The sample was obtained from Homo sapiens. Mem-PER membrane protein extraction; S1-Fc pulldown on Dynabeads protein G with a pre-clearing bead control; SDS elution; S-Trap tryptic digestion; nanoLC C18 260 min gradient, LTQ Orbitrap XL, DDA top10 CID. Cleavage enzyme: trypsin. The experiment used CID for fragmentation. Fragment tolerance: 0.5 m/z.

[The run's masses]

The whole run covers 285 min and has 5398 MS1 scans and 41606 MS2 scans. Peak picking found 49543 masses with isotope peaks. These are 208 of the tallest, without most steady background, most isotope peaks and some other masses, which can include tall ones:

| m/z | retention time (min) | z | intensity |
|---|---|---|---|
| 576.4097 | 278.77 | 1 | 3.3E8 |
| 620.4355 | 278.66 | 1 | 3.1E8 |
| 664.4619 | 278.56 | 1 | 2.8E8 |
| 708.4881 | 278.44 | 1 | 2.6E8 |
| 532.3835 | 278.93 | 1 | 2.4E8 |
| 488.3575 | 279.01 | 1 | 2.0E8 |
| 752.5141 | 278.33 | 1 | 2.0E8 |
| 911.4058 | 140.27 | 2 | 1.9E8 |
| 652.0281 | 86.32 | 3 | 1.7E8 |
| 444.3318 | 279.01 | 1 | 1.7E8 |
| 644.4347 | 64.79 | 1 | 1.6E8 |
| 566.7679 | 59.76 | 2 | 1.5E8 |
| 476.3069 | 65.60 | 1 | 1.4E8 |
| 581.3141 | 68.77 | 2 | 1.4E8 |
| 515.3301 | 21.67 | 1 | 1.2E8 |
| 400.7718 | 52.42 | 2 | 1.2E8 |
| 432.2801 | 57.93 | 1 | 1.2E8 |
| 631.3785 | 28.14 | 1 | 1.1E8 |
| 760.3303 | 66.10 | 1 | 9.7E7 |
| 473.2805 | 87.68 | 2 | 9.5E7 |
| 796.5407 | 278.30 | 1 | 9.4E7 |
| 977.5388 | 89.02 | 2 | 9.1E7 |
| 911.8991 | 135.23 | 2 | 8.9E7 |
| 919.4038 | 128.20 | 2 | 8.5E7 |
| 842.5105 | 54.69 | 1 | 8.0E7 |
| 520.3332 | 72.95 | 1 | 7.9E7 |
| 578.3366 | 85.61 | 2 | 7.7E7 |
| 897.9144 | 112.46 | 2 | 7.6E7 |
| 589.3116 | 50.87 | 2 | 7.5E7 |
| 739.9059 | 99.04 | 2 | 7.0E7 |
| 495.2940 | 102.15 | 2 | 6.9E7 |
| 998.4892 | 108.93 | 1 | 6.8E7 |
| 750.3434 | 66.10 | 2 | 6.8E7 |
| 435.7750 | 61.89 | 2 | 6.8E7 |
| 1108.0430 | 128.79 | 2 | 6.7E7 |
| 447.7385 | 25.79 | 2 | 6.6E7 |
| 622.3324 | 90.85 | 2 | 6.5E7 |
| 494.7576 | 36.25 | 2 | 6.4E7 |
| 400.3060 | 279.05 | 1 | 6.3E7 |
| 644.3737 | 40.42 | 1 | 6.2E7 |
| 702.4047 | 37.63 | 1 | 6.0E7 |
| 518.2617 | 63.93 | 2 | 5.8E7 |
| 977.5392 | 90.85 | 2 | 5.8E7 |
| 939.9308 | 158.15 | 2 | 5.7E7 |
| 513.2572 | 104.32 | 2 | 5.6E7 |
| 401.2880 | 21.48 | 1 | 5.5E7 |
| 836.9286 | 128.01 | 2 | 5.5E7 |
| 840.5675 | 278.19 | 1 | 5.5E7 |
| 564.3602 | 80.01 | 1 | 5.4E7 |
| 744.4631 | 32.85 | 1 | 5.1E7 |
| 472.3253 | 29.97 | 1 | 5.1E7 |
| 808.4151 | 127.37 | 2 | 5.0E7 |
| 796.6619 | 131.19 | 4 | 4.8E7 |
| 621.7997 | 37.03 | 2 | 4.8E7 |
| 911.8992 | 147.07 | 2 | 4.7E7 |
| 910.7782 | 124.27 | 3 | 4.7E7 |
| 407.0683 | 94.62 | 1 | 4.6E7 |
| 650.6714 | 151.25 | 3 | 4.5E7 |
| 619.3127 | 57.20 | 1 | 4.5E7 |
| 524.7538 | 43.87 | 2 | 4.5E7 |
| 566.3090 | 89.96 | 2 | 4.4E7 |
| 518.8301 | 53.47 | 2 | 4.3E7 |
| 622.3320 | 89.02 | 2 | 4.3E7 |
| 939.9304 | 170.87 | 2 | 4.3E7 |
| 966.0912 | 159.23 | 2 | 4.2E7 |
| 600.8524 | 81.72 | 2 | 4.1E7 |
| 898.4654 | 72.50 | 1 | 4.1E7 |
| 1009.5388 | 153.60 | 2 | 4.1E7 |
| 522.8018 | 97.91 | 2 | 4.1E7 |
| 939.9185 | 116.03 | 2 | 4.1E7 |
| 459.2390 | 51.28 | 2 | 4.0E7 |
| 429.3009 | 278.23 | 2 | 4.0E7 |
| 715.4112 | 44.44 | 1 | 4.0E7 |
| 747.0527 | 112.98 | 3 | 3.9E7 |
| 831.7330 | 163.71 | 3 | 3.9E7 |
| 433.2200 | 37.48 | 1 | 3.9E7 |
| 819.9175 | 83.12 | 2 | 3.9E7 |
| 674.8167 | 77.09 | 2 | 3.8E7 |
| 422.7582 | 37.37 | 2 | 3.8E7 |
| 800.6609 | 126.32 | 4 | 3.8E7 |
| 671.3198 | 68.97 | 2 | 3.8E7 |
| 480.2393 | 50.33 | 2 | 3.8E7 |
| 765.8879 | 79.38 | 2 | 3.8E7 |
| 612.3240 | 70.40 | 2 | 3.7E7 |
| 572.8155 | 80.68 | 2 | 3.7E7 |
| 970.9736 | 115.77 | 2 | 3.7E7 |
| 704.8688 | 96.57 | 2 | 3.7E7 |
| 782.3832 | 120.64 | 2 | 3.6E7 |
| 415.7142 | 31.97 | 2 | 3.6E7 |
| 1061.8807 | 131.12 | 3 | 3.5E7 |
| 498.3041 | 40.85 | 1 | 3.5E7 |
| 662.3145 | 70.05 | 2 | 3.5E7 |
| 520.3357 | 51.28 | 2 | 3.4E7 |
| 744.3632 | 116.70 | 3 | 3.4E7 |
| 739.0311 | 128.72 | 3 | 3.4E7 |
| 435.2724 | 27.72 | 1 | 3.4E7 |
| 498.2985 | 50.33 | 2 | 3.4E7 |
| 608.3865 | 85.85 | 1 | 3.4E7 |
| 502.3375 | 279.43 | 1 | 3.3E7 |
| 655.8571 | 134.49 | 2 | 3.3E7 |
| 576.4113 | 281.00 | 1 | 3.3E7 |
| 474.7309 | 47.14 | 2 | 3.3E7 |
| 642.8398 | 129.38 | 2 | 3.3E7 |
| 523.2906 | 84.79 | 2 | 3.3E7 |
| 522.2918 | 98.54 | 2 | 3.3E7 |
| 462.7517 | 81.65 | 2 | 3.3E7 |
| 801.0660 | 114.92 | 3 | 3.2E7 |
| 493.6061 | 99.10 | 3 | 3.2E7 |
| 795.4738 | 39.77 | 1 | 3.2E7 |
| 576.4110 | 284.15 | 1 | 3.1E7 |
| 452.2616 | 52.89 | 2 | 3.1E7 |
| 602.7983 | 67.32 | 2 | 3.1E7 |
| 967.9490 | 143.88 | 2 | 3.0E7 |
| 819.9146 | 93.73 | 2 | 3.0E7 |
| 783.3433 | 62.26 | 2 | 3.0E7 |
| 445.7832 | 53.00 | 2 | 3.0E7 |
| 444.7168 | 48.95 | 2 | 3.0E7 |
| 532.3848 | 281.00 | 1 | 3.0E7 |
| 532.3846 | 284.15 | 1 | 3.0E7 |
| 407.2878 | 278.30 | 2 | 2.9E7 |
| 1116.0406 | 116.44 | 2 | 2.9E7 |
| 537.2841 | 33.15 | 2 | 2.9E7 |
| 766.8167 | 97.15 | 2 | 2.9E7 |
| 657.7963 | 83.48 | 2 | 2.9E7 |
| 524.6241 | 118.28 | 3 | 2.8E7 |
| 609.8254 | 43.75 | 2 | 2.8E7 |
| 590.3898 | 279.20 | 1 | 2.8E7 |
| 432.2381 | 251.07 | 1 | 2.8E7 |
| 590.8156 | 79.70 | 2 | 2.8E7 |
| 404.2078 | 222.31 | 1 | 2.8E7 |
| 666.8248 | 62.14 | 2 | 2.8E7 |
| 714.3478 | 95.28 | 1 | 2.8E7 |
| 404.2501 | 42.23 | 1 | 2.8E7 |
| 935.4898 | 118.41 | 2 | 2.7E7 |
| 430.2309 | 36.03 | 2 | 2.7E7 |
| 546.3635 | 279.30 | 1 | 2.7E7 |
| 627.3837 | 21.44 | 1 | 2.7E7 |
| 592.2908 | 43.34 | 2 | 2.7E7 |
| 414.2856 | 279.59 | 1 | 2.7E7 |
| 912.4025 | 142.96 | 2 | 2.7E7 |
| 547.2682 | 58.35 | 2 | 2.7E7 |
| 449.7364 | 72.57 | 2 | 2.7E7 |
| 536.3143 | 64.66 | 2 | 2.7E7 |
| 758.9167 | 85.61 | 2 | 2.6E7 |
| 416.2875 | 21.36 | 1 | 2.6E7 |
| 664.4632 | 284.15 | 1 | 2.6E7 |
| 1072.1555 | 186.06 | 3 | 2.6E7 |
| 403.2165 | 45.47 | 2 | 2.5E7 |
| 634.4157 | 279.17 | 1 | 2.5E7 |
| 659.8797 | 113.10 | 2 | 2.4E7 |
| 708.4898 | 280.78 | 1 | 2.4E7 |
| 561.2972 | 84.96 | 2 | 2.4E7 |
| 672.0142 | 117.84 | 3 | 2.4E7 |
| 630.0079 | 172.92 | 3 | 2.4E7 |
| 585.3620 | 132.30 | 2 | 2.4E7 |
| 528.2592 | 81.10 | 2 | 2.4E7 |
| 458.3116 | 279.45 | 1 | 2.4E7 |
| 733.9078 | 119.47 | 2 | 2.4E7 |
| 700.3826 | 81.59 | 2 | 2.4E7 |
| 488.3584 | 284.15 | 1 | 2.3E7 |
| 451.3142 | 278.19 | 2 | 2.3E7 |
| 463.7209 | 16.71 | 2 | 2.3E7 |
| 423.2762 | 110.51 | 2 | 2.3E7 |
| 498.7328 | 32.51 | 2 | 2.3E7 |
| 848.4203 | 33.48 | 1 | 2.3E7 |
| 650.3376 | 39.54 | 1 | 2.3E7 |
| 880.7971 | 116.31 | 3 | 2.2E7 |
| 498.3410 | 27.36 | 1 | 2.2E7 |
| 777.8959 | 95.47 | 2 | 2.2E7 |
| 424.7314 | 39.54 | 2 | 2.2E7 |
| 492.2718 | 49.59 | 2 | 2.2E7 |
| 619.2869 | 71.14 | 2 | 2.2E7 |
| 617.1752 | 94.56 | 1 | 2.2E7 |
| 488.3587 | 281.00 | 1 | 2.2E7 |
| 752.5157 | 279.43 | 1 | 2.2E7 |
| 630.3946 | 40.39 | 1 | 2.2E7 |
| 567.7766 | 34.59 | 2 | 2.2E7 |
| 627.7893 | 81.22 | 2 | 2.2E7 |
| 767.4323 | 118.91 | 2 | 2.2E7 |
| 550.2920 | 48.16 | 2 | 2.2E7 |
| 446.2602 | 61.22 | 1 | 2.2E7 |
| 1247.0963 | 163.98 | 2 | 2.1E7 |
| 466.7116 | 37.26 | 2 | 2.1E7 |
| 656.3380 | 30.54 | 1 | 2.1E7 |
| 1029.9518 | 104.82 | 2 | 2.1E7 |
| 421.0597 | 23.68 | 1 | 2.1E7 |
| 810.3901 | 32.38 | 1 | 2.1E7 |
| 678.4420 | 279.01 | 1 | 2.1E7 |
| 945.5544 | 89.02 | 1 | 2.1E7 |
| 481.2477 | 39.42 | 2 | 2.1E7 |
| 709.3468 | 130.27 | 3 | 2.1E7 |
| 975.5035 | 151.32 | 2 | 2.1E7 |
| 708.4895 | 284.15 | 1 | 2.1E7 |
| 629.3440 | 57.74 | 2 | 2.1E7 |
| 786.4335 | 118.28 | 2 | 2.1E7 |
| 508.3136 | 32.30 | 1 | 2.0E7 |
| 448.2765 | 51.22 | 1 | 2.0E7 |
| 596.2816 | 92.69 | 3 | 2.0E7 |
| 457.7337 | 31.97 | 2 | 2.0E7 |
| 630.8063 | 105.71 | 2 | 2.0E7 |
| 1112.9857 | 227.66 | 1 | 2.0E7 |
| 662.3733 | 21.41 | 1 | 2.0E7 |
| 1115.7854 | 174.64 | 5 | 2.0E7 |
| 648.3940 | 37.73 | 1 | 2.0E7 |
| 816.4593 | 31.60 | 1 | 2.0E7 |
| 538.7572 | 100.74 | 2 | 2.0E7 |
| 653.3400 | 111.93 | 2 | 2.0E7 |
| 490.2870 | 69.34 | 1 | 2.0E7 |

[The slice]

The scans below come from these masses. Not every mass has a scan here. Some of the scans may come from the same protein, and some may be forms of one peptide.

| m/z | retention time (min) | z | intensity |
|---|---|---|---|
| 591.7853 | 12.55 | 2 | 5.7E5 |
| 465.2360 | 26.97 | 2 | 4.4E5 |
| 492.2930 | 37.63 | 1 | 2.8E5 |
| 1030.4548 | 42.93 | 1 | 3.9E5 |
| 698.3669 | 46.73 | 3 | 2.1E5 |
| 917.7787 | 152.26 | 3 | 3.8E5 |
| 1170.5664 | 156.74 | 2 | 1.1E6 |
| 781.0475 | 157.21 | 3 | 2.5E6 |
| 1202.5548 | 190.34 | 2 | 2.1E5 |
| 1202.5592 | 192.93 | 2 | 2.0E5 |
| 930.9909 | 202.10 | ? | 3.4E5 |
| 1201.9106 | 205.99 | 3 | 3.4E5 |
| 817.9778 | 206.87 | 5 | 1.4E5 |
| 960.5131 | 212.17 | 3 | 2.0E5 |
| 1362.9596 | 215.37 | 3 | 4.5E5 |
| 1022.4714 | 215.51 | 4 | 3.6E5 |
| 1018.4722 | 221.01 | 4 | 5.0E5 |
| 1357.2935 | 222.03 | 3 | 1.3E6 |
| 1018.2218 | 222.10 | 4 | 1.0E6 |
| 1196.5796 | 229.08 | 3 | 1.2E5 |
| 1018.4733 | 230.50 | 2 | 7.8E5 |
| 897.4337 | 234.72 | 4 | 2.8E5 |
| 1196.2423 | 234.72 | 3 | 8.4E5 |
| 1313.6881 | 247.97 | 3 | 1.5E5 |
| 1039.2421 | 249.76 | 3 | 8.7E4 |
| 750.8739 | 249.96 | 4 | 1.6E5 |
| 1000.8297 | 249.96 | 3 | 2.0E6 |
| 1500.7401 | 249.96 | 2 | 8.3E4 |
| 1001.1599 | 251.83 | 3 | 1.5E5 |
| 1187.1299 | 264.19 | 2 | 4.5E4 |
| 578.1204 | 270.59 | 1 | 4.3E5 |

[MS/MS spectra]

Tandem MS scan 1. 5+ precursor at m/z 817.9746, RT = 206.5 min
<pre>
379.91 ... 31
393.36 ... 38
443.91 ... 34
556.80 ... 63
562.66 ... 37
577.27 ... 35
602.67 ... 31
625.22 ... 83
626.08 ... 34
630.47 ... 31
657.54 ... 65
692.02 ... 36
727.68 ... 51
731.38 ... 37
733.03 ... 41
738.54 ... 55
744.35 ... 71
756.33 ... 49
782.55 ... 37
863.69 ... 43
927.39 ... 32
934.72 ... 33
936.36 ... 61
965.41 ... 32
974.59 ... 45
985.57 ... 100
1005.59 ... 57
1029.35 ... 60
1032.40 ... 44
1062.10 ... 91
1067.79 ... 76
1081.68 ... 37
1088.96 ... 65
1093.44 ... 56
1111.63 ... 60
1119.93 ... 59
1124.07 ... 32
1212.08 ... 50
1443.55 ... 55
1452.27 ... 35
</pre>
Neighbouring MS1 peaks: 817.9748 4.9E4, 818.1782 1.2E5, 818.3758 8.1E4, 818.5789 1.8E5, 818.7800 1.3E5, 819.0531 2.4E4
Best match: SLGQNPTEAELQDMINEVDADGNGTIDFPEFLTMM(ox)AR
Match confidence: 40%
Other possibilities: SLGQNPTEAELQDMINEVDADGNGTIDFPEFLTM(ox)MAR 20%; none of these 40%
Same sequence; the site is what is uncertain.
Protein: Calmodulin-1 (CALM1, P0DP23), if the peptide is right
Fragment matches under the best match: 393.36 y3, 625.22 y5, 738.54 y6, 1111.63 y9, 985.57 b18^2+, 626.08 y5 isotope

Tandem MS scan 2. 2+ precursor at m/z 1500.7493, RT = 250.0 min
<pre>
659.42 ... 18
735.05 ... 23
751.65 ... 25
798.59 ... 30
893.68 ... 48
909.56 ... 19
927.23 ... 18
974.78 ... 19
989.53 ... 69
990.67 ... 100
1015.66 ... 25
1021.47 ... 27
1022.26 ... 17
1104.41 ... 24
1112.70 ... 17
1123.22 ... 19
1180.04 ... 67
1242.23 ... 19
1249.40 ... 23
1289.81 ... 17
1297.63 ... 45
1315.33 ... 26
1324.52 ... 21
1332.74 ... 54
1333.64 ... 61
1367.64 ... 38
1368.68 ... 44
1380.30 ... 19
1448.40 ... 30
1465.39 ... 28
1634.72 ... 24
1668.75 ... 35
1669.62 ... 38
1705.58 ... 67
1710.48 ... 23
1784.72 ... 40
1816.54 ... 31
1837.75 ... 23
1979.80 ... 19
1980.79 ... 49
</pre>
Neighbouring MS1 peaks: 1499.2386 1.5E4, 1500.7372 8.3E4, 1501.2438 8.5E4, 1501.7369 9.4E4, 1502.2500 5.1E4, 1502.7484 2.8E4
Best match: LEEASLLHQFQADADDIDAWMLDILK
Match confidence: 90%
Protein: Spectrin beta chain, non-erythrocytic 1 (SPTBN1, Q01082)
Fragment matches: 989.53 y8, 1104.41 y9, 1332.74 y11, 1979.80 y17, 990.67 y17^2+, 1123.22 y19^2+, 1180.04 y20^2+, 1315.33 y23^2+, 1021.47 b9, 1367.64 b12, 1668.75 b15, 1669.62 b15 isotope

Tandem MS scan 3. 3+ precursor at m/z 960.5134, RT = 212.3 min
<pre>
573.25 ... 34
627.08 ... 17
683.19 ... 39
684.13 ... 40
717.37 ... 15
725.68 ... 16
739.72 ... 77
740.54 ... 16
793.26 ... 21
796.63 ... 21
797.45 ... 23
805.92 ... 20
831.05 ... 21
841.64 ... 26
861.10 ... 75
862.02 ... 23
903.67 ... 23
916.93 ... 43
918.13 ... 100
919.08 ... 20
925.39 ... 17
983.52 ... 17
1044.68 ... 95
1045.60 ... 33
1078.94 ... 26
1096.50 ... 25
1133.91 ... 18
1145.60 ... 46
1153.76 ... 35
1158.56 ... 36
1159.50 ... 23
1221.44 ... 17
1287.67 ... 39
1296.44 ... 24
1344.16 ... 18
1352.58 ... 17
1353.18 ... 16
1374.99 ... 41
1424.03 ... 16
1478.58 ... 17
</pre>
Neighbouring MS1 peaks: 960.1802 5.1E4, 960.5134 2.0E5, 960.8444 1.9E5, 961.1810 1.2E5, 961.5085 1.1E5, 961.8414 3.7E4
Best match: LGDPAEYAHLVQAIIENPFLNGEVIR picked at isotope +1
Match confidence: 90%
Protein: 3-hydroxyacyl-CoA dehydrogenase type-2 (HSD17B10, Q99714)
Fragment matches: 573.25 y5, 1044.68 y9, 1158.56 y10, 1287.67 y11, 793.26 y14^2+, 903.67 y24^3+, 683.19 b13^2+, 1478.58 b14, 739.72 b14^2+, 796.63 b15^2+, 861.10 b16^2+, 918.13 b17^2+, 1096.50 b20^2+, 1153.76 b21^2+, 1296.44 b24^2+, 1352.58 b25^2+, 1344.16 b25-NH3^2+ or b25-H2O^2+, 1045.60 y9 isotope, 1159.50 y10 isotope

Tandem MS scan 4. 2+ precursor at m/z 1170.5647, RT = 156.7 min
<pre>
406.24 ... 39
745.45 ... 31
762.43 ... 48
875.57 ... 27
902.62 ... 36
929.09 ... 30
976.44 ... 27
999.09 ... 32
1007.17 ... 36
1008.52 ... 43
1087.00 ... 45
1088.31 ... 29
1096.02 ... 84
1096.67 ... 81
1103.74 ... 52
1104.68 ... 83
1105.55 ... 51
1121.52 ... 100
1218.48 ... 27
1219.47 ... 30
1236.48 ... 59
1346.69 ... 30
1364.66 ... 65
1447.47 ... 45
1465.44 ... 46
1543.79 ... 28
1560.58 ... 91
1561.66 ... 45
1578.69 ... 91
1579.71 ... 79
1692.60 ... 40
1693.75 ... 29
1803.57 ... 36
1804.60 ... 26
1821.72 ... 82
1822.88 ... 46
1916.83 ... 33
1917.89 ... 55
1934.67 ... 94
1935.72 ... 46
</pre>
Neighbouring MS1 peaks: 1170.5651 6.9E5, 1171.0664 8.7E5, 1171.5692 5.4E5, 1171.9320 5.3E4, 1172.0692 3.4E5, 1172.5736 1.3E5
Best match: EENVGLHQTLDQTLNELNC(cam)I
Match confidence: 99%
Protein: Tropomyosin alpha-4 chain (TPM4, P67936)
Fragment matches: 406.24 y3, 762.43 y6, 875.57 y7, 976.44 y8, 1104.68 y9, 1219.47 y10, 1008.52 b9, 1121.52 b10, 1236.48 b11, 1364.66 b12, 1465.44 b13, 1578.69 b14, 1692.60 b15, 1821.72 b16, 1934.67 b17, 1543.79 y13-H2O, 1218.48 b11-H2O, 1916.83 b17-H2O, 1105.55 y9 isotope, 1579.71 b14 isotope, 1693.75 b15 isotope, 1822.88 b16 isotope, 1935.72 b17 isotope

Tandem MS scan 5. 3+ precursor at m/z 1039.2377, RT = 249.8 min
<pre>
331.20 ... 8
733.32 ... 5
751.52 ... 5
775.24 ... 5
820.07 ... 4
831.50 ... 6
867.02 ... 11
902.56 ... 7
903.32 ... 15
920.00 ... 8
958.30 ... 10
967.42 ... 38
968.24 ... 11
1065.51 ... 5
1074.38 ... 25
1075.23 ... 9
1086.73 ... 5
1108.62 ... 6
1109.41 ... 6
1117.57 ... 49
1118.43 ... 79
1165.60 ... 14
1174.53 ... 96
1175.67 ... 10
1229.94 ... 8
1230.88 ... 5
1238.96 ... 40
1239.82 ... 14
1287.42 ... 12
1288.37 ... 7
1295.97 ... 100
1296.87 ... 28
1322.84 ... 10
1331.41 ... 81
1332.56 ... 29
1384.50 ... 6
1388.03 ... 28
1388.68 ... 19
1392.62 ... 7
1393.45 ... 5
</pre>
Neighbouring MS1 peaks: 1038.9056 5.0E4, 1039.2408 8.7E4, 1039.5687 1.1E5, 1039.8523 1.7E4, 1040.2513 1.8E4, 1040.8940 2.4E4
Best match: IGGILANELSVDEAALHAAVIAINEAIDRR picked at isotope +1
Match confidence: 25%
Other possibilities: IGGILAN(deam)ELSVDEAALHAAVIAINEAIDRR 10%; none of these 65%
Protein: Ras GTPase-activating-like protein IQGAP1 (IQGAP1, P46940), if the peptide is right
Fragment matches under the best match: 331.20 y2, 831.50 y15^2+, 867.02 y16^2+, 902.56 y17^2+, 967.42 y18^2+, 1074.38 y20^2+, 1117.57 y21^2+, 1174.53 y22^2+, 1238.96 y23^2+, 1295.97 y24^2+, 1331.41 y25^2+, 1388.03 y26^2+, 1392.62 b28^2+, 958.30 y18-H2O^2+, 1108.62 y21-H2O^2+, 1229.94 y23-H2O^2+, 751.52 b8-NH3, 1322.84 y12-H2O or y25-NH3^2+

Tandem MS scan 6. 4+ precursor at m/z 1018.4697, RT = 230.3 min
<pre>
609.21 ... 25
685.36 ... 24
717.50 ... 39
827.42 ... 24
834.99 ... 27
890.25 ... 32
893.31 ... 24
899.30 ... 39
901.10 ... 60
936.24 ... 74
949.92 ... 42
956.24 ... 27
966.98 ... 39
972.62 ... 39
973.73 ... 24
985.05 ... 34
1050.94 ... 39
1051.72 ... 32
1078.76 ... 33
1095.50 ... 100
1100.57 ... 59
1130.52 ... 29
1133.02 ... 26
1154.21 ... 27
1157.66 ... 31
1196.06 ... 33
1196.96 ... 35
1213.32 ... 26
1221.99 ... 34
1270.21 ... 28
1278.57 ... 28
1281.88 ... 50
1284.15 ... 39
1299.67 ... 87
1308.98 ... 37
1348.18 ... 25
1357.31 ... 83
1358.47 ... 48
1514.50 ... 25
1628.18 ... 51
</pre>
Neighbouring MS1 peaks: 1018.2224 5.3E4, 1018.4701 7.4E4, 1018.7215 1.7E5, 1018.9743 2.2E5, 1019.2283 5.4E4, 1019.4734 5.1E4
Best match: SLGQNPTEAELQDMINEVDADGNGTIDFPEFLTMMAR picked at isotope +1
Match confidence: 45%
Other possibilities: none of these 55%
Protein: Calmodulin-1 (CALM1, P0DP23), if the peptide is right
Fragment matches: 609.21 y5, 1095.50 y9, 1050.94 y19^2+, 1100.57 y20^2+, 1278.57 y23^2+, 827.42 b8, 1514.50 b14, 1078.76 b20^2+, 1357.31 b26^2+, 1348.18 b26-H2O^2+, 1221.99 y22^2+ or b23^2+

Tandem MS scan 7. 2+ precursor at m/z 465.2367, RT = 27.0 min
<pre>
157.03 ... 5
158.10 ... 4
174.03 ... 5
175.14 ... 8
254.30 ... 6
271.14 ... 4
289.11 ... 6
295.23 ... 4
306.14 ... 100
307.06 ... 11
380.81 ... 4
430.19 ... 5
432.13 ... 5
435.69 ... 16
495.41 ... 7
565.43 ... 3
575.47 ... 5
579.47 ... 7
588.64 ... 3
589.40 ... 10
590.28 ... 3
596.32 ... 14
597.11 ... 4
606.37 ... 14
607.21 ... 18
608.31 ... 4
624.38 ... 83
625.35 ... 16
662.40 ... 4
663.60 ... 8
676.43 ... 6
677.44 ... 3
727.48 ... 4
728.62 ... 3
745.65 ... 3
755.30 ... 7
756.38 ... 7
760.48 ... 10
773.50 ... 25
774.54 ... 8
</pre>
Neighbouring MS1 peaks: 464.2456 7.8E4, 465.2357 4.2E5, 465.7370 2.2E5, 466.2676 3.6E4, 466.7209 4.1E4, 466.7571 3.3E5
Best match: RPSPGEMR
Match confidence: 99%
Protein: Phostensin (PPP1R18, Q6NYC8)
Fragment matches: 175.14 y1, 306.14 y2, 589.40 y5, 295.23 y5^2+, 676.43 y6, 773.50 y7, 254.30 b2, 495.41 b5, 624.38 b6, 756.38 y7-NH3, 606.37 b6-H2O, 727.48 a7, 590.28 y5 isotope, 625.35 b6 isotope, 774.54 y7 isotope

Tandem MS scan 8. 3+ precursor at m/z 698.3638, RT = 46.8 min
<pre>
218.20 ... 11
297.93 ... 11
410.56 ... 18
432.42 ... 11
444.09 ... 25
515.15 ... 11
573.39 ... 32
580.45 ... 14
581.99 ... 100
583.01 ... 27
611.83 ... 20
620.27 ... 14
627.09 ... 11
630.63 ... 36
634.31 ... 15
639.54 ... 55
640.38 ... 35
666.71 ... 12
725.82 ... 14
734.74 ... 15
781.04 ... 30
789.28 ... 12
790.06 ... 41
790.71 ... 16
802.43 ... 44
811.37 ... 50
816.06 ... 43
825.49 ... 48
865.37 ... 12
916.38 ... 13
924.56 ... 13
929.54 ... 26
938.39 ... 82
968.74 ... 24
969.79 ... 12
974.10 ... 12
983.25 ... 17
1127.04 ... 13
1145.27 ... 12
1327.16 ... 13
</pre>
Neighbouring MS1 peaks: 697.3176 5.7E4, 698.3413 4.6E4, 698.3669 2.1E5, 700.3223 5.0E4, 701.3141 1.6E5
Best match: RPLRPQVVTDDDGQ(deam)APEAK
Match confidence: 75%
Other possibilities: RPLRPQ(deam)VVTDDDGQAPEAK 10%; none of these 15%
Same sequence; the site is what is uncertain.
Protein: Adipocyte plasma membrane-associated protein (APMAP, Q9HDC9)
Fragment matches under the best match: 218.20 y2, 444.09 y4, 515.15 y5, 816.06 y8, 968.74 y18^2+, 620.27 b5, 581.99 b10^2+, 639.54 b11^2+, 725.82 b13^2+, 790.06 b14^2+, 825.49 b15^2+, 938.39 b17^2+, 974.10 b18^2+, 627.09 y6-NH3, 781.04 b14-H2O^2+, 865.37 b16-NH3^2+ or b16-H2O^2+, 929.54 b17-H2O^2+ or b8-NH3

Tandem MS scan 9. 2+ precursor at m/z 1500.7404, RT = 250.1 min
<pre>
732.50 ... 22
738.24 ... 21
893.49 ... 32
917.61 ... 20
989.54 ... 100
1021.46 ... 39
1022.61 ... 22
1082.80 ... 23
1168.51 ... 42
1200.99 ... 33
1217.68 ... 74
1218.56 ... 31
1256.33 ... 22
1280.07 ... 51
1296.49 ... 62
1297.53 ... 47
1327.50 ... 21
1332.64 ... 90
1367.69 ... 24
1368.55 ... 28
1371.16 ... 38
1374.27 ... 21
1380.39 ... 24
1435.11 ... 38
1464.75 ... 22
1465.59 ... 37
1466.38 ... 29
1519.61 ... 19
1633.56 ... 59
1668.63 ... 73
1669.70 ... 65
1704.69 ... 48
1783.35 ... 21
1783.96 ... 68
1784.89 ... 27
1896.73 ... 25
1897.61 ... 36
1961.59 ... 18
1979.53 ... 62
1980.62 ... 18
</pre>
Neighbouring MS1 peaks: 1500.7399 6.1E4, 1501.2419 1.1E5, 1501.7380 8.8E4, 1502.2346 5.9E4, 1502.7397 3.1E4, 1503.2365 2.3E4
The same precursor as scan 2 and at about the same time. Recurring here: that scan's b9, b12, b15, y8, y11 and y17.
Best match: LEEASLLHQFQADADDIDAWMLDILK
Match confidence: 99%
Protein: Spectrin beta chain, non-erythrocytic 1 (SPTBN1, Q01082)
Fragment matches: 732.50 y6, 989.54 y8, 1217.68 y10, 1332.64 y11, 1633.56 y14, 1704.69 y15, 1979.53 y17, 1280.07 y22^2+, 893.49 b8, 1021.46 b9, 1168.51 b10, 1296.49 b11, 1367.69 b12, 1668.63 b15, 1783.96 b16, 1896.73 b17, 1371.16 b24^2+, 738.24 b7-H2O, 1464.75 b13-H2O, 1022.61 b9 isotope, 1218.56 y10 isotope, 1297.53 b11 isotope, 1669.70 b15 isotope, 1784.89 b16 isotope, 1897.61 b17 isotope, 1980.62 y17 isotope

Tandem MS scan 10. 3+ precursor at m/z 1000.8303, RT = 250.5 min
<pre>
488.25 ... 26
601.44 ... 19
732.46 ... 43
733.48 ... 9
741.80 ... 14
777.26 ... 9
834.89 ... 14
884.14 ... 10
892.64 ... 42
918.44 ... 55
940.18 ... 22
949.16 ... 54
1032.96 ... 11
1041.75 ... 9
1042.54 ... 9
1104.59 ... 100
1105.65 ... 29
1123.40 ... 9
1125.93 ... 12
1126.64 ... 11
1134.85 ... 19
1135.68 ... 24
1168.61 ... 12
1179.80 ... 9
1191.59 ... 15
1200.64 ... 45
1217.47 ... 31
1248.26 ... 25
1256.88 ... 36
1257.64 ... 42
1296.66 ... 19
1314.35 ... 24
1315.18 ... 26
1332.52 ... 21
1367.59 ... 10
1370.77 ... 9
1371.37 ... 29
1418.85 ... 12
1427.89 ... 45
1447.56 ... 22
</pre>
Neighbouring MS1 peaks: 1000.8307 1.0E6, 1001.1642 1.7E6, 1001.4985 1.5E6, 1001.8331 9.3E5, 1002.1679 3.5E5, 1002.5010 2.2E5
Same neutral mass as scan 9, at another charge and at about the same time. Recurring here: scan 9's b10, b11, b12, b24^2+, y6, y10 and y11.
Best match: LEEASLLHQFQADADDIDAWMLDILK
Match confidence: 99%
Protein: Spectrin beta chain, non-erythrocytic 1 (SPTBN1, Q01082)
Fragment matches: 488.25 y4, 601.44 y5, 732.46 y6, 918.44 y7, 1104.59 y9, 1217.47 y10, 1332.52 y11, 1447.56 y12, 1123.40 y19^2+, 1179.80 y20^2+, 1168.61 b10, 1296.66 b11, 1367.59 b12, 741.80 b13^2+, 777.26 b14^2+, 834.89 b15^2+, 892.64 b16^2+, 949.16 b17^2+, 1041.75 b19^2+, 1134.85 b20^2+, 1200.64 b21^2+, 1256.88 b22^2+, 1371.37 b24^2+, 1427.89 b25^2+, 940.18 b17-H2O^2+, 1032.96 b19-H2O^2+, 1125.93 b20-H2O^2+, 1191.59 b21-H2O^2+, 1248.26 b22-H2O^2+, 1418.85 b25-H2O^2+, 733.48 y6 isotope, 1105.65 y9 isotope

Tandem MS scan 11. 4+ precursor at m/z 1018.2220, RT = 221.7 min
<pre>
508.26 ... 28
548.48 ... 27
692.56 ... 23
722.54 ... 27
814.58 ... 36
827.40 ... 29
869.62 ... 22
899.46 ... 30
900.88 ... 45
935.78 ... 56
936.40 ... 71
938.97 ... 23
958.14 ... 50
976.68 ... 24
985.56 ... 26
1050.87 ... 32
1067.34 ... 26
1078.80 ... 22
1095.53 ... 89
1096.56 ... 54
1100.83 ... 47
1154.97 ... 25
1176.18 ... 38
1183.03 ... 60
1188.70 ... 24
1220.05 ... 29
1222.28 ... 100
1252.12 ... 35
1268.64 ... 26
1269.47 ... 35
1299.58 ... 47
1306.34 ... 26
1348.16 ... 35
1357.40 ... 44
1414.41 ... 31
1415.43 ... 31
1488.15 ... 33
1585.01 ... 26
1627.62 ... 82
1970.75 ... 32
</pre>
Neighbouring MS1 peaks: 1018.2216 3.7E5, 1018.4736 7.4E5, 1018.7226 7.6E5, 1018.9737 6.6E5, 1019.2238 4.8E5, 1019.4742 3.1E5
Best match: SLGQNPTEAELQDMINEVDADGNGTIDFPEFLTMMAR
Match confidence: 90%
Protein: Calmodulin-1 (CALM1, P0DP23)
Fragment matches: 508.26 y4, 722.54 y6, 869.62 y7, 1095.53 y9, 548.48 y9^2+, 958.14 y17^2+, 1050.87 y19^2+, 1100.83 y20^2+, 1222.28 y22^2+, 827.40 b8, 1268.64 b12, 692.56 b13^2+, 1627.62 b15, 985.56 b18^2+, 1078.80 b20^2+, 1414.41 b27^2+, 1488.15 b28^2+, 976.68 b18-H2O^2+, 1348.16 b26-H2O^2+, 1357.40 y11 or b26^2+, 1096.56 y9 isotope

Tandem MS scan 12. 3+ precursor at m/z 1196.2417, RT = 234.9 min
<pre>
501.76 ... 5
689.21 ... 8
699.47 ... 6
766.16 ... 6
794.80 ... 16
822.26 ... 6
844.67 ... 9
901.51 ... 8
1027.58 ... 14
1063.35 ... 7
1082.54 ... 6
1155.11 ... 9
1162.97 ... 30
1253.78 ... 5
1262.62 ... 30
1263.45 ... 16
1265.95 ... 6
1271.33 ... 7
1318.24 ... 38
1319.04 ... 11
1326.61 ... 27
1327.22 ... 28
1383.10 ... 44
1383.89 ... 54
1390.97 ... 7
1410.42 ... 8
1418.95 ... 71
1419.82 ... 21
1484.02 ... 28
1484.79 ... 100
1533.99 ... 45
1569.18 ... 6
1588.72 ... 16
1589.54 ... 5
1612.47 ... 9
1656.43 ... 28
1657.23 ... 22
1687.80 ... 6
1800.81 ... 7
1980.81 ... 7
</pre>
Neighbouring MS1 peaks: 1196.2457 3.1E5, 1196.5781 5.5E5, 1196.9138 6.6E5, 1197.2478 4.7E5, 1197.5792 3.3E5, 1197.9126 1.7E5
Best match: FQSSAVMALQEAC(cam)EAYLVGLFEDTNLC(cam)AIHAK
Match confidence: 99%
Protein: Histone H3.1 (H3C1, P68431)
Fragment matches: 699.47 y6, 1027.58 y9, 1588.72 y14, 794.80 y14^2+, 1687.80 y15, 844.67 y15^2+, 1800.81 y16, 1082.54 y19^2+, 1162.97 y20^2+, 1262.62 y22^2+, 1326.61 y23^2+, 1383.10 y24^2+, 1418.95 y25^2+, 1484.02 y26^2+, 1533.99 y27^2+, 1569.18 y28^2+, 1656.43 y30^2+, 822.26 b8, 1063.35 b10, 1980.81 b18-H2O, 1589.54 y14 isotope

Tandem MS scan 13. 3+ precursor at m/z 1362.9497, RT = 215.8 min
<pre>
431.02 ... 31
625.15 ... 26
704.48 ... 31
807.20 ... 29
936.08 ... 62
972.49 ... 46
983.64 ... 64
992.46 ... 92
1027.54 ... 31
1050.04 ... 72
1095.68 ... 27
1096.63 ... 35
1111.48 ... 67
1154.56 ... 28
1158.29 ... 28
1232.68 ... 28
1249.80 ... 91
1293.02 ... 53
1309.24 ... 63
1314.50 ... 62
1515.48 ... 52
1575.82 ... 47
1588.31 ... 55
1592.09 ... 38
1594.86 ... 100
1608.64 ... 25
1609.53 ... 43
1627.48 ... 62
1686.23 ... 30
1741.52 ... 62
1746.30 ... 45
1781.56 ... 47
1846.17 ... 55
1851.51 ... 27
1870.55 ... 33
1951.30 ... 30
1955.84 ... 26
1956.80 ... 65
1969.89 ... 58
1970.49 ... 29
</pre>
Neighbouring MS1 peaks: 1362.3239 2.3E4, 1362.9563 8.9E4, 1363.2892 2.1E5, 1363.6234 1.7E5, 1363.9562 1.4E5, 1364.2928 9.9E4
Best match: SLGQNPTEAELQDMINEVDADGN(deam)GTIDFPEFLTM(ox)MAR
Match confidence: 35%
Other possibilities: none of these 65%
Protein: Calmodulin-1 (CALM1, P0DP23), if the peptide is right
Fragment matches: 625.15 y5, 1111.48 y9, 1594.86 y28^2+, 1851.51 y33^2+, 1627.48 b15, 1741.52 b16, 1870.55 b17, 1969.89 b18, 1956.80 b36^2+, 1686.23 y30-H2O^2+, 1609.53 b15-H2O

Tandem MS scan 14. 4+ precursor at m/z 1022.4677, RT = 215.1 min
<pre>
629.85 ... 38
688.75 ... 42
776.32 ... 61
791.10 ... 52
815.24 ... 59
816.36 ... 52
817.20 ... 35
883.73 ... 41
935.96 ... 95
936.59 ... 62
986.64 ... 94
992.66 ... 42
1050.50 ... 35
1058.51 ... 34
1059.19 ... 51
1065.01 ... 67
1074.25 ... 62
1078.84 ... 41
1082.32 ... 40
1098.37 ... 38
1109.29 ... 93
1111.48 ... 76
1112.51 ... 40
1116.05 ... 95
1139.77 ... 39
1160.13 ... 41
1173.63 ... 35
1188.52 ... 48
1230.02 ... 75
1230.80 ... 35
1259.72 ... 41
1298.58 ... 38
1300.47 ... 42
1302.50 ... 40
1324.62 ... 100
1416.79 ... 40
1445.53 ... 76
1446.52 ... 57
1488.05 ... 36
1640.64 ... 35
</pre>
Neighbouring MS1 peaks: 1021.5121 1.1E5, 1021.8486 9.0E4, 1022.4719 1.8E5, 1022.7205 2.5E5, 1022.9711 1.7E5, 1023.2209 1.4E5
Best match: SLGQNPTEAELQDMINEVDADGN(deam)GTIDFPEFLTM(ox)MAR
Match confidence: 20%
Other possibilities: SLGQNPTEAELQDMINEVDADGNGTIDFPEFLTM(ox)MAR picked at isotope +1 10%; none of these 70%
Protein: Calmodulin-1 (CALM1, P0DP23), if the peptide is right
Fragment matches under the best match: 1111.48 y9, 1109.29 y20^2+, 1173.63 y21^2+, 1078.84 b20^2+, 1112.51 y9 isotope

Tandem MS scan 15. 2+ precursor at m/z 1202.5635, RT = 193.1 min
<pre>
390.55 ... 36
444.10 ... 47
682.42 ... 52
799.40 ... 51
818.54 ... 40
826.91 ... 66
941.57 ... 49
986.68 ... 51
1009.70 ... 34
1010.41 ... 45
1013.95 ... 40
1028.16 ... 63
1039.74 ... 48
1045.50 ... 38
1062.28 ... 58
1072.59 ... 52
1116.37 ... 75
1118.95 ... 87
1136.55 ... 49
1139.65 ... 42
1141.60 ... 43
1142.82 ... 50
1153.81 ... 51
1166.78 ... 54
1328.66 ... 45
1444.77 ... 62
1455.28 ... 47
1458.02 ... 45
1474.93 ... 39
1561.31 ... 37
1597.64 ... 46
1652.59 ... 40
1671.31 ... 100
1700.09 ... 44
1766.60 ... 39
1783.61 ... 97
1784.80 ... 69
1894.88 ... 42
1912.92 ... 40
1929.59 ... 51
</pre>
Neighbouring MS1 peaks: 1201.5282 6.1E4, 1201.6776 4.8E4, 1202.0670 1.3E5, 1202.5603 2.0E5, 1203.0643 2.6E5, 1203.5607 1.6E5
Best match: none found

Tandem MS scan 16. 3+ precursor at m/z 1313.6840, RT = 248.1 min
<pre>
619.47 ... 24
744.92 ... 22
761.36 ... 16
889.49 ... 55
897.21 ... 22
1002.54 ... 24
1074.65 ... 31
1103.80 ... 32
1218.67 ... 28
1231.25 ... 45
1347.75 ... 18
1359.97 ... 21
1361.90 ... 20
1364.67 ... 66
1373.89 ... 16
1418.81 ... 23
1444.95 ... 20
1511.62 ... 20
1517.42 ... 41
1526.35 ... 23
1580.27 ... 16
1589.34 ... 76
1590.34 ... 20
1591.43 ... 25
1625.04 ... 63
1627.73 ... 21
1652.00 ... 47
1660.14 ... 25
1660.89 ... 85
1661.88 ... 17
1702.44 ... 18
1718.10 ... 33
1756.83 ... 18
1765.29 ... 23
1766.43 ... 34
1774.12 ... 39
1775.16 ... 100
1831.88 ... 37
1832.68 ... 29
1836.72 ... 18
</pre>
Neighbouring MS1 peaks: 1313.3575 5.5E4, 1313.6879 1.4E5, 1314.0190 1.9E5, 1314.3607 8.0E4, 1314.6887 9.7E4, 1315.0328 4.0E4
Best match: FEAPEALFQPHLINVEGVGVAELLFNTIQAADIDTR picked at isotope +1
Match confidence: 30%
Other possibilities: FEAPEALFQPHLIN(deam)VEGVGVAELLFNTIQAADIDTR 25%; FEAPEALFQ(deam)PHLINVEGVGVAELLFNTIQAADIDTR 20%; none of these 25%
Protein: Actin-related protein 2 (ACTR2, P61160), if the peptide is right
Fragment matches under the best match: 619.47 y5, 761.36 y7, 889.49 y8, 1002.54 y9, 1103.80 y10, 1364.67 y12, 1517.42 y28^2+, 1074.65 b20^2+, 1231.25 b23^2+, 1589.34 b29^2+, 1625.04 b30^2+, 1718.10 b32^2+, 1347.75 y12-NH3, 1831.88 y34^2+ or b34^2+

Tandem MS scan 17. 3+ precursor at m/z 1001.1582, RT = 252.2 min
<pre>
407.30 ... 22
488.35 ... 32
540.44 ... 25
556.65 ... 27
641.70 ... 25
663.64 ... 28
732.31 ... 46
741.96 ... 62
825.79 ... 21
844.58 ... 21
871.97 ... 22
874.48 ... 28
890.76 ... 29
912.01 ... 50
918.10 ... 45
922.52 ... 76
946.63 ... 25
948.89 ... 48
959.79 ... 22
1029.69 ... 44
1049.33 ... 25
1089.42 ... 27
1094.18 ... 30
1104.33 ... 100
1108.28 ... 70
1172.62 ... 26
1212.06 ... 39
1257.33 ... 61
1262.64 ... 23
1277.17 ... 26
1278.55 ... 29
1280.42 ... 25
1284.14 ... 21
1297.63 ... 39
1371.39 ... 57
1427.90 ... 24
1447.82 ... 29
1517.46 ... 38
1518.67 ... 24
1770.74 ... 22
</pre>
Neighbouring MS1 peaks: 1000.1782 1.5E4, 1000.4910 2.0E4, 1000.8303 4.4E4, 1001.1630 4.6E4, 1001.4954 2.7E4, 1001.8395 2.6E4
Best match: LEEASLLHQFQADADDIDAWMLDILK picked at isotope +1
Match confidence: 55%
Other possibilities: LEEASLLHQFQ(deam)ADADDIDAWMLDILK 15%; LEEASLLHQ(deam)FQADADDIDAWMLDILK 15%; none of these 15%
Protein: Spectrin beta chain, non-erythrocytic 1 (SPTBN1, Q01082)
Fragment matches under the best match: 488.35 y4, 732.31 y6, 918.10 y7, 1104.33 y9, 1447.82 y12, 741.96 b13^2+, 948.89 b17^2+, 1257.33 b22^2+, 1371.39 b24^2+, 1427.90 b25^2+, 1278.55 b11-H2O, 825.79 b15-H2O^2+

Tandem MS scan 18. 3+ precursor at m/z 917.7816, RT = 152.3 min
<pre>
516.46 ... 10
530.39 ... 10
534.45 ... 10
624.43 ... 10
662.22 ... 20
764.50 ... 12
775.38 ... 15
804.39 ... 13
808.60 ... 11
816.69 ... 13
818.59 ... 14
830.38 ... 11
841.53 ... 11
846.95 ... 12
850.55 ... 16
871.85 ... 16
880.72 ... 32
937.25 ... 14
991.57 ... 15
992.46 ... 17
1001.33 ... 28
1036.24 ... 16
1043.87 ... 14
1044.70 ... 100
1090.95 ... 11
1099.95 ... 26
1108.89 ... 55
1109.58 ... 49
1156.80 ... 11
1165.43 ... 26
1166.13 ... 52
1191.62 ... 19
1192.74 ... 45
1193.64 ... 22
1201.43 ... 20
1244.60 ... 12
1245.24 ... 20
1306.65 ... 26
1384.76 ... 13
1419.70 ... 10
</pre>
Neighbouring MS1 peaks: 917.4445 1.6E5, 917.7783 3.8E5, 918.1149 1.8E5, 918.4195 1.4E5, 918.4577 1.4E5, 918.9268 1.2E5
Best match: no reliable match

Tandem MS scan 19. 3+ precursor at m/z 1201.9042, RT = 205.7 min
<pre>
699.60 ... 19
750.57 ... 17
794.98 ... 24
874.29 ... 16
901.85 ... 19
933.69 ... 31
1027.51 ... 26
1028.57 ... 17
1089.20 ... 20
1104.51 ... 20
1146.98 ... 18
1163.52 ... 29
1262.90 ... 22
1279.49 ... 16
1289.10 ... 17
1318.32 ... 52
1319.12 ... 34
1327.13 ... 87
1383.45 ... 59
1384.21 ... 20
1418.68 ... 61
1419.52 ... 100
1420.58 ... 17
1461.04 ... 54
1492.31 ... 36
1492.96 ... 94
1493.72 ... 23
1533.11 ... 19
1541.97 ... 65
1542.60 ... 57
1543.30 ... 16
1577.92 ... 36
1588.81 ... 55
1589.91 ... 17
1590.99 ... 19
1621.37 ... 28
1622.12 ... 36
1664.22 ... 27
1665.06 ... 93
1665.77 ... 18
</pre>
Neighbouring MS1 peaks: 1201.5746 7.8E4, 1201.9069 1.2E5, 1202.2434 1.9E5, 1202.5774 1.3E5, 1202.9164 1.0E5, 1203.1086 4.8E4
Best match: FQSSAVM(ox)ALQ(deam)EAC(cam)EAYLVGLFEDTNLC(cam)AIHAK
Match confidence: 30%
Other possibilities: none of these 70%
Protein: Histone H3.1 (H3C1, P68431), if the peptide is right
Fragment matches: 699.60 y6, 1027.51 y9, 1418.68 y12, 1588.81 y14, 794.98 y14^2+, 1262.90 y22^2+, 1327.13 y23^2+, 1383.45 y24^2+, 1419.52 y25^2+, 1492.96 y26^2+, 1541.97 y27^2+, 1577.92 y28^2+, 1621.37 y29^2+, 1665.06 y30^2+, 1289.10 b23^2+, 1533.11 b27^2+ or y27-H2O^2+, 1028.57 y9 isotope, 1589.91 y14 isotope

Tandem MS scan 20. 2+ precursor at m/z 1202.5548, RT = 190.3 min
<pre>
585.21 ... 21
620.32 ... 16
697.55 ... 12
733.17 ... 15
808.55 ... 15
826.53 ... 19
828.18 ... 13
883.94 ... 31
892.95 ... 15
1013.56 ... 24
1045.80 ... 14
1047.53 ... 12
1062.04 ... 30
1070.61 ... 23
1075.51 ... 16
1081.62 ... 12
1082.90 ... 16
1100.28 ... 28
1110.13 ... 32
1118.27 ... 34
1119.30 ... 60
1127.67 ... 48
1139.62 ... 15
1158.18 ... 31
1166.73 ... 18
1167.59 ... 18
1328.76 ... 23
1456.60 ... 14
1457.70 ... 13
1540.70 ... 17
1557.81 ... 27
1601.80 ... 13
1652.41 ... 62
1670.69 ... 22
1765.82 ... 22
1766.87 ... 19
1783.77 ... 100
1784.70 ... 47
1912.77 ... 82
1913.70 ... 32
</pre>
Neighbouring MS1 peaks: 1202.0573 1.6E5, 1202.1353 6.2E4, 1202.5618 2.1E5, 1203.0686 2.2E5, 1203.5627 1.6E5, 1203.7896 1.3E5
Best match: EENLSMHQMLDQTLLELNNM picked at isotope +1
Match confidence: 85%
Other possibilities: none of these 15%
Protein: Isoform 3 of Tropomyosin alpha-1 chain (TPM1, P09493-3) (or a close relative)
Fragment matches: 620.32 y5, 733.17 y6, 1075.51 y9, 1100.28 b9, 1456.60 b12, 1557.81 b13, 1670.69 b14, 1783.77 b15, 1912.77 b16, 1013.56 b17^2+, 1070.61 b18^2+, 1127.67 b19^2+, 1540.70 b13-NH3, 1765.82 b15-H2O, 1457.70 b12 isotope, 1766.87 b15-H2O isotope, 1784.70 b15 isotope, 1913.70 b16 isotope

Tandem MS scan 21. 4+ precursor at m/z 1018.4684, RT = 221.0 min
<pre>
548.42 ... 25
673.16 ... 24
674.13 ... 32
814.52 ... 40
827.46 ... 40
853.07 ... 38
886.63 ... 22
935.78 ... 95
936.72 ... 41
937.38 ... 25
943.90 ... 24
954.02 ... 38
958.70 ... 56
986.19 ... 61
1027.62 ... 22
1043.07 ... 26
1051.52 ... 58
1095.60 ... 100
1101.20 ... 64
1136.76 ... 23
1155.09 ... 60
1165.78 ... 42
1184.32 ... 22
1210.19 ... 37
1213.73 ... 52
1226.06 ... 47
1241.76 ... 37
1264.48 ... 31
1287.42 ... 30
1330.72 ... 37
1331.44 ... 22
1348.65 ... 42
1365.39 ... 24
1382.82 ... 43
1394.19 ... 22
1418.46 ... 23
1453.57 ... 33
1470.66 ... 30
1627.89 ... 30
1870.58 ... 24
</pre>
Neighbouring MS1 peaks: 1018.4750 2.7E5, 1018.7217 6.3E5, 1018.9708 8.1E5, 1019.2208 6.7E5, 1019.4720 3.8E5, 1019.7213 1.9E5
Compared with scan 11, the neutral mass is about 0.99 Da heavier. Recurring here: scan 11's b8, b15, y9, y9^2+ and y20^2+.
Best match: SLGQNPTEAELQDMINEVDADGN(deam)GTIDFPEFLTMMAR
Match confidence: 75%
Other possibilities: none of these 25%
Protein: Calmodulin-1 (CALM1, P0DP23), if the peptide is right
Fragment matches: 1095.60 y9, 548.42 y9^2+, 1470.66 y12, 958.70 y17^2+, 1051.52 y19^2+, 1101.20 y20^2+, 1165.78 y21^2+, 827.46 b8, 1027.62 b10, 1627.89 b15, 1241.76 b24-H2O^2+, 1348.65 b26-H2O^2+

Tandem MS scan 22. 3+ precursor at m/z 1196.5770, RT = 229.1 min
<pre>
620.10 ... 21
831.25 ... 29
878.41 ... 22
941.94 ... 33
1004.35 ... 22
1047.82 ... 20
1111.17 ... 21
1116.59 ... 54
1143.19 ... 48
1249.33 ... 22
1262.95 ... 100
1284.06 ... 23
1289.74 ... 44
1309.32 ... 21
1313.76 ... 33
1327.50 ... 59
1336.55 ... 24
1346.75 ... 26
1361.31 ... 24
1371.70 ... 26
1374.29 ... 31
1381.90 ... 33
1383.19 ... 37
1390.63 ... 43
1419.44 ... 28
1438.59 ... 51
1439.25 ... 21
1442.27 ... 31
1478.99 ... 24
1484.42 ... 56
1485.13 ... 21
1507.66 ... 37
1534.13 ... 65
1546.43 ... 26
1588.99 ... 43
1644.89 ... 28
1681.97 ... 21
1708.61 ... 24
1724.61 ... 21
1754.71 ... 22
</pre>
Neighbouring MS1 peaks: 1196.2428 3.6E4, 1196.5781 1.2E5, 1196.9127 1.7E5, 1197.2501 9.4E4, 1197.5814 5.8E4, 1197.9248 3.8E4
Best match: FQSSAVMALQEAC(cam)EAYLVGLFEDTNLC(cam)AIHAK picked at isotope +1
Match confidence: 20%
Other possibilities: FQSSAVMALQ(deam)EAC(cam)EAYLVGLFEDTNLC(cam)AIHAK 20%; FQSSAVMALQEAC(cam)EAYLVGLFEDTN(deam)LC(cam)AIHAK 5%; none of these 55%
Protein: Histone H3.1 (H3C1, P68431), if the peptide is right
Fragment matches under the best match: 1588.99 y14, 1262.95 y22^2+, 1383.19 y24^2+, 1484.42 y26^2+, 1534.13 y27^2+, 620.10 b6

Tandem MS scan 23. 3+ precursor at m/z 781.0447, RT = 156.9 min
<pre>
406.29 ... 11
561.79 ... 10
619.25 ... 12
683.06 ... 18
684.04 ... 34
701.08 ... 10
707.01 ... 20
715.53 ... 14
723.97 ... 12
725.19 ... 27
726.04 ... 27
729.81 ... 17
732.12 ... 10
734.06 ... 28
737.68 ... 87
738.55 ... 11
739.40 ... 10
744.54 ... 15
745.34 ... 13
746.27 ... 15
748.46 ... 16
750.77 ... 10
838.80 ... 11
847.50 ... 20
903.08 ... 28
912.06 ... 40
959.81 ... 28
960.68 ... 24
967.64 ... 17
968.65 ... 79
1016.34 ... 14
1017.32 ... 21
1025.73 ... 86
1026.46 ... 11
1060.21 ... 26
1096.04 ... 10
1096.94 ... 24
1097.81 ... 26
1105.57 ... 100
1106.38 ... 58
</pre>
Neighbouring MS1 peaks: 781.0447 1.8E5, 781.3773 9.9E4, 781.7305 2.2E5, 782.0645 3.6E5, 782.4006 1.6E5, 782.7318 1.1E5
Best match: EEN(deam)VGLHQTLDQTLNELNC(cam)I
Match confidence: 50%
Other possibilities: EENVGLHQ(deam)TLDQTLNELNC(cam)I 30%; none of these 20%
Same sequence; the site is what is uncertain.
Protein: Tropomyosin alpha-4 chain (TPM4, P67936), if the peptide is right
Fragment matches under the best match: 406.29 y3, 561.79 b10^2+, 619.25 b11^2+, 734.06 b13^2+, 847.50 b15^2+, 912.06 b16^2+, 968.65 b17^2+, 1025.73 b18^2+, 1105.57 b19^2+, 903.08 b16-H2O^2+

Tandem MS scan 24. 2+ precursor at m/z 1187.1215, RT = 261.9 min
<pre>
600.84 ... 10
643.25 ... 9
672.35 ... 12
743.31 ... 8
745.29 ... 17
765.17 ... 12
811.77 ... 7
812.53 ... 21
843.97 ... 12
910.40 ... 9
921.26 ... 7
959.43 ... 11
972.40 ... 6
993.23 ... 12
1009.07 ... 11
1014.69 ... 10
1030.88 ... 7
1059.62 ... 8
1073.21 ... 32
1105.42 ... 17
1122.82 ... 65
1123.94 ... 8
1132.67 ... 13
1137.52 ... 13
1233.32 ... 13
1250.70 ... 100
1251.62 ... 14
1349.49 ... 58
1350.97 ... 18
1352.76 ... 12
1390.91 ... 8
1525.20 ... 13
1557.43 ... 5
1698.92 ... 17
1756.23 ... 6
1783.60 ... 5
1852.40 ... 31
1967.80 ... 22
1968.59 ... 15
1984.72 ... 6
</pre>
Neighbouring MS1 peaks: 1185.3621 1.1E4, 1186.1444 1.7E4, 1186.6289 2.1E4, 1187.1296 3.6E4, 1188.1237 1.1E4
Best match: IN(deam)FDVTGYIVGANIETYLLEK
Match confidence: 50%
Other possibilities: INFDVTGYIVGAN(deam)IETYLLEK 5%; none of these 45%
Same sequence; the site is what is uncertain.
Protein: Myosin-10 (MYH10, P35580) (or a close relative), if the peptide is right
Fragment matches under the best match: 1122.82 y9, 1250.70 y11, 1349.49 y12, 1073.21 y19^2+, 1984.72 b18, 1967.80 b18-NH3, 1105.42 b10-H2O or y9-NH3, 1123.94 y9 isotope

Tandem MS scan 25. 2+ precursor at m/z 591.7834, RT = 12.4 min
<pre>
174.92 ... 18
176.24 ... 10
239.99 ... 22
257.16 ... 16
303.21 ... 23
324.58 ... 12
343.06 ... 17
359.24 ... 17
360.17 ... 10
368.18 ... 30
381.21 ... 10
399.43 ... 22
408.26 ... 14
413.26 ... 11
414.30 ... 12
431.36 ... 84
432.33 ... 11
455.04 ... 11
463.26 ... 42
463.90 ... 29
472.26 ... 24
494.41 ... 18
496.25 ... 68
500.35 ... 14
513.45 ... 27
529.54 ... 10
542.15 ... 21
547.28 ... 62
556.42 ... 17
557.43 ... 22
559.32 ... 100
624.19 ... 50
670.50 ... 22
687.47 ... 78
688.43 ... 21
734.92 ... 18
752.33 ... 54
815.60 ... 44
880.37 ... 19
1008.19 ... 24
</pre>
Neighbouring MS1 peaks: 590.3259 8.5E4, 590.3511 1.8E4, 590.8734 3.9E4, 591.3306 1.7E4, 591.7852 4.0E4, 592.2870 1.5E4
Best match: (pyro)-QQQQQQQQR
Match confidence: 99%
Protein: Phostensin (PPP1R18, Q6NYC8) (or a close relative)
Fragment matches: 174.92 y1, 303.21 y2, 431.36 y3, 559.32 y4, 687.47 y5, 815.60 y6, 408.26 y6^2+, 472.26 y7^2+, 239.99 b2, 368.18 b3, 496.25 b4, 624.19 b5, 752.33 b6, 880.37 b7, 413.26 y3-H2O, 414.30 y3-NH3, 432.33 y3 isotope, 688.43 y5 isotope

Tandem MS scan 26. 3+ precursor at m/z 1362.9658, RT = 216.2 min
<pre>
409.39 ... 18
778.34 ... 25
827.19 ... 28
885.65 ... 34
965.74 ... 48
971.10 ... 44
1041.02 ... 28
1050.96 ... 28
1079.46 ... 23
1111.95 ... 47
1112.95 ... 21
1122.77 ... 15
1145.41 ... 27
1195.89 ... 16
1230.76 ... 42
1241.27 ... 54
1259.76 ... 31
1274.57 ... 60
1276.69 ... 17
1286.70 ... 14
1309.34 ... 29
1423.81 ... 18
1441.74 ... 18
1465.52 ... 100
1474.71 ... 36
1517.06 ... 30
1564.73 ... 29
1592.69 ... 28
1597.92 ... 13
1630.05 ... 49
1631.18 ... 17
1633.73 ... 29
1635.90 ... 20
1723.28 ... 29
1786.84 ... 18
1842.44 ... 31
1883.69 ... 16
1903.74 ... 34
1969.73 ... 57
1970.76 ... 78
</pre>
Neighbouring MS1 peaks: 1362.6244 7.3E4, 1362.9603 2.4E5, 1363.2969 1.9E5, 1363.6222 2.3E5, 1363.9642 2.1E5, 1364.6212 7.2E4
Best match: SLGQNPTEAELQDMINEVDADGNGTIDFPEFLTM(ox)MAR picked at isotope +1
Match confidence: 30%
Other possibilities: SLGQNPTEAELQDMINEVDADGN(deam)GTIDFPEFLTM(ox)MAR 10%; none of these 60%
Protein: Calmodulin-1 (CALM1, P0DP23), if the peptide is right
Fragment matches under the best match: 885.65 y7, 1286.70 y23^2+, 1630.05 y29^2+, 827.19 b8, 1969.73 b18, 1241.27 b24-H2O^2+, 1592.69 b30-H2O^2+ or b30-NH3^2+, 1970.76 b18 isotope

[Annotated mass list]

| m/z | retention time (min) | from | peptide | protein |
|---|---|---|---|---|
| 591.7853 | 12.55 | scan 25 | (pyro)-QQQQQQQQR | PPP1R18 (or a close relative) |
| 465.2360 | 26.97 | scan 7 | RPSPGEMR | PPP1R18 |
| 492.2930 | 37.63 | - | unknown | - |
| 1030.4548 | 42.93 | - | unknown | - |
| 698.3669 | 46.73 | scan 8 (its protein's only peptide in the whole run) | RPLRPQVVTDDDGQ(deam)APEAK (site uncertain) | APMAP (rests on one peptide) |
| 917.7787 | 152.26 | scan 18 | unknown | - |
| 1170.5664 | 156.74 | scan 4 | EENVGLHQTLDQTLNELNC(cam)I | TPM4 |
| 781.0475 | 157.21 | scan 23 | EEN(deam)VGLHQTLDQTLNELNC(cam)I (only a guess) | TPM4, if the peptide is right |
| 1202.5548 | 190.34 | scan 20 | EENLSMHQMLDQTLLELNNM picked at isotope +1 | TPM1 (or a close relative) |
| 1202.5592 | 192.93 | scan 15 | unknown | - |
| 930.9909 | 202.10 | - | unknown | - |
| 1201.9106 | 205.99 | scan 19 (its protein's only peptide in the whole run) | FQSSAVM(ox)ALQ(deam)EAC(cam)EAYLVGLFEDTNLC(cam)AIHAK (only a guess) | H3C1, if the peptide is right (rests on one peptide) |
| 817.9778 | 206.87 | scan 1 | SLGQNPTEAELQDMINEVDADGNGTIDFPEFLTMM(ox)AR (only a guess) | CALM1, if the peptide is right |
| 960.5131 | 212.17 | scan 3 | LGDPAEYAHLVQAIIENPFLNGEVIR picked at isotope +1 | HSD17B10 |
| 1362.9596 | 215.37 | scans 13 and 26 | SLGQNPTEAELQDMINEVDADGN(deam)GTIDFPEFLTM(ox)MAR (only a guess) | CALM1, if the peptide is right |
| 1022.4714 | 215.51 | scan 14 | SLGQNPTEAELQDMINEVDADGN(deam)GTIDFPEFLTM(ox)MAR (only a guess) | CALM1, if the peptide is right |
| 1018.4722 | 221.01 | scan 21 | SLGQNPTEAELQDMINEVDADGN(deam)GTIDFPEFLTMMAR (uncertain) | CALM1, if the peptide is right |
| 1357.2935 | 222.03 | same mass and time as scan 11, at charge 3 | SLGQNPTEAELQDMINEVDADGNGTIDFPEFLTMMAR | CALM1 |
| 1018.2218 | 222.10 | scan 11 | SLGQNPTEAELQDMINEVDADGNGTIDFPEFLTMMAR | CALM1 |
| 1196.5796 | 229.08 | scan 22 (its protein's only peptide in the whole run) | FQSSAVMALQEAC(cam)EAYLVGLFEDTNLC(cam)AIHAK picked at isotope +1 (only a guess) | H3C1, if the peptide is right (rests on one peptide) |
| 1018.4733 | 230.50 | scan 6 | SLGQNPTEAELQDMINEVDADGNGTIDFPEFLTMMAR picked at isotope +1 (only a guess) | CALM1, if the peptide is right |
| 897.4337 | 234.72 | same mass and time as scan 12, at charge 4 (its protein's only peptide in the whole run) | FQSSAVMALQEAC(cam)EAYLVGLFEDTNLC(cam)AIHAK | H3C1 (rests on one peptide) |
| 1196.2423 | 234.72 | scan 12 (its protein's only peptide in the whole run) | FQSSAVMALQEAC(cam)EAYLVGLFEDTNLC(cam)AIHAK | H3C1 (rests on one peptide) |
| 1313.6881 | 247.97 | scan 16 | FEAPEALFQPHLINVEGVGVAELLFNTIQAADIDTR picked at isotope +1 (only a guess) | ACTR2, if the peptide is right |
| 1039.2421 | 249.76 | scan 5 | IGGILANELSVDEAALHAAVIAINEAIDRR picked at isotope +1 (only a guess) | IQGAP1, if the peptide is right |
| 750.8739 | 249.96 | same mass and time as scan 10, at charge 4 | LEEASLLHQFQADADDIDAWMLDILK | SPTBN1 |
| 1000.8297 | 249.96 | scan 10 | LEEASLLHQFQADADDIDAWMLDILK | SPTBN1 |
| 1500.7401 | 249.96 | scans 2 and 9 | LEEASLLHQFQADADDIDAWMLDILK | SPTBN1 |
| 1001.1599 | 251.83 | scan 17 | LEEASLLHQFQADADDIDAWMLDILK picked at isotope +1 (modification uncertain) | SPTBN1 |
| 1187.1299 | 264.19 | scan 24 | IN(deam)FDVTGYIVGANIETYLLEK (uncertain) | MYH10 (or a close relative), if the peptide is right |
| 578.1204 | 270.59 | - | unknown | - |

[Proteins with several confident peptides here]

- Scans 7 and 25: 2 peptides of Phostensin (PPP1R18, Q6NYC8). These scans cover residues 96-104 and 123-130 of its 613 residues. 1 of the peptides could also come from a close relative.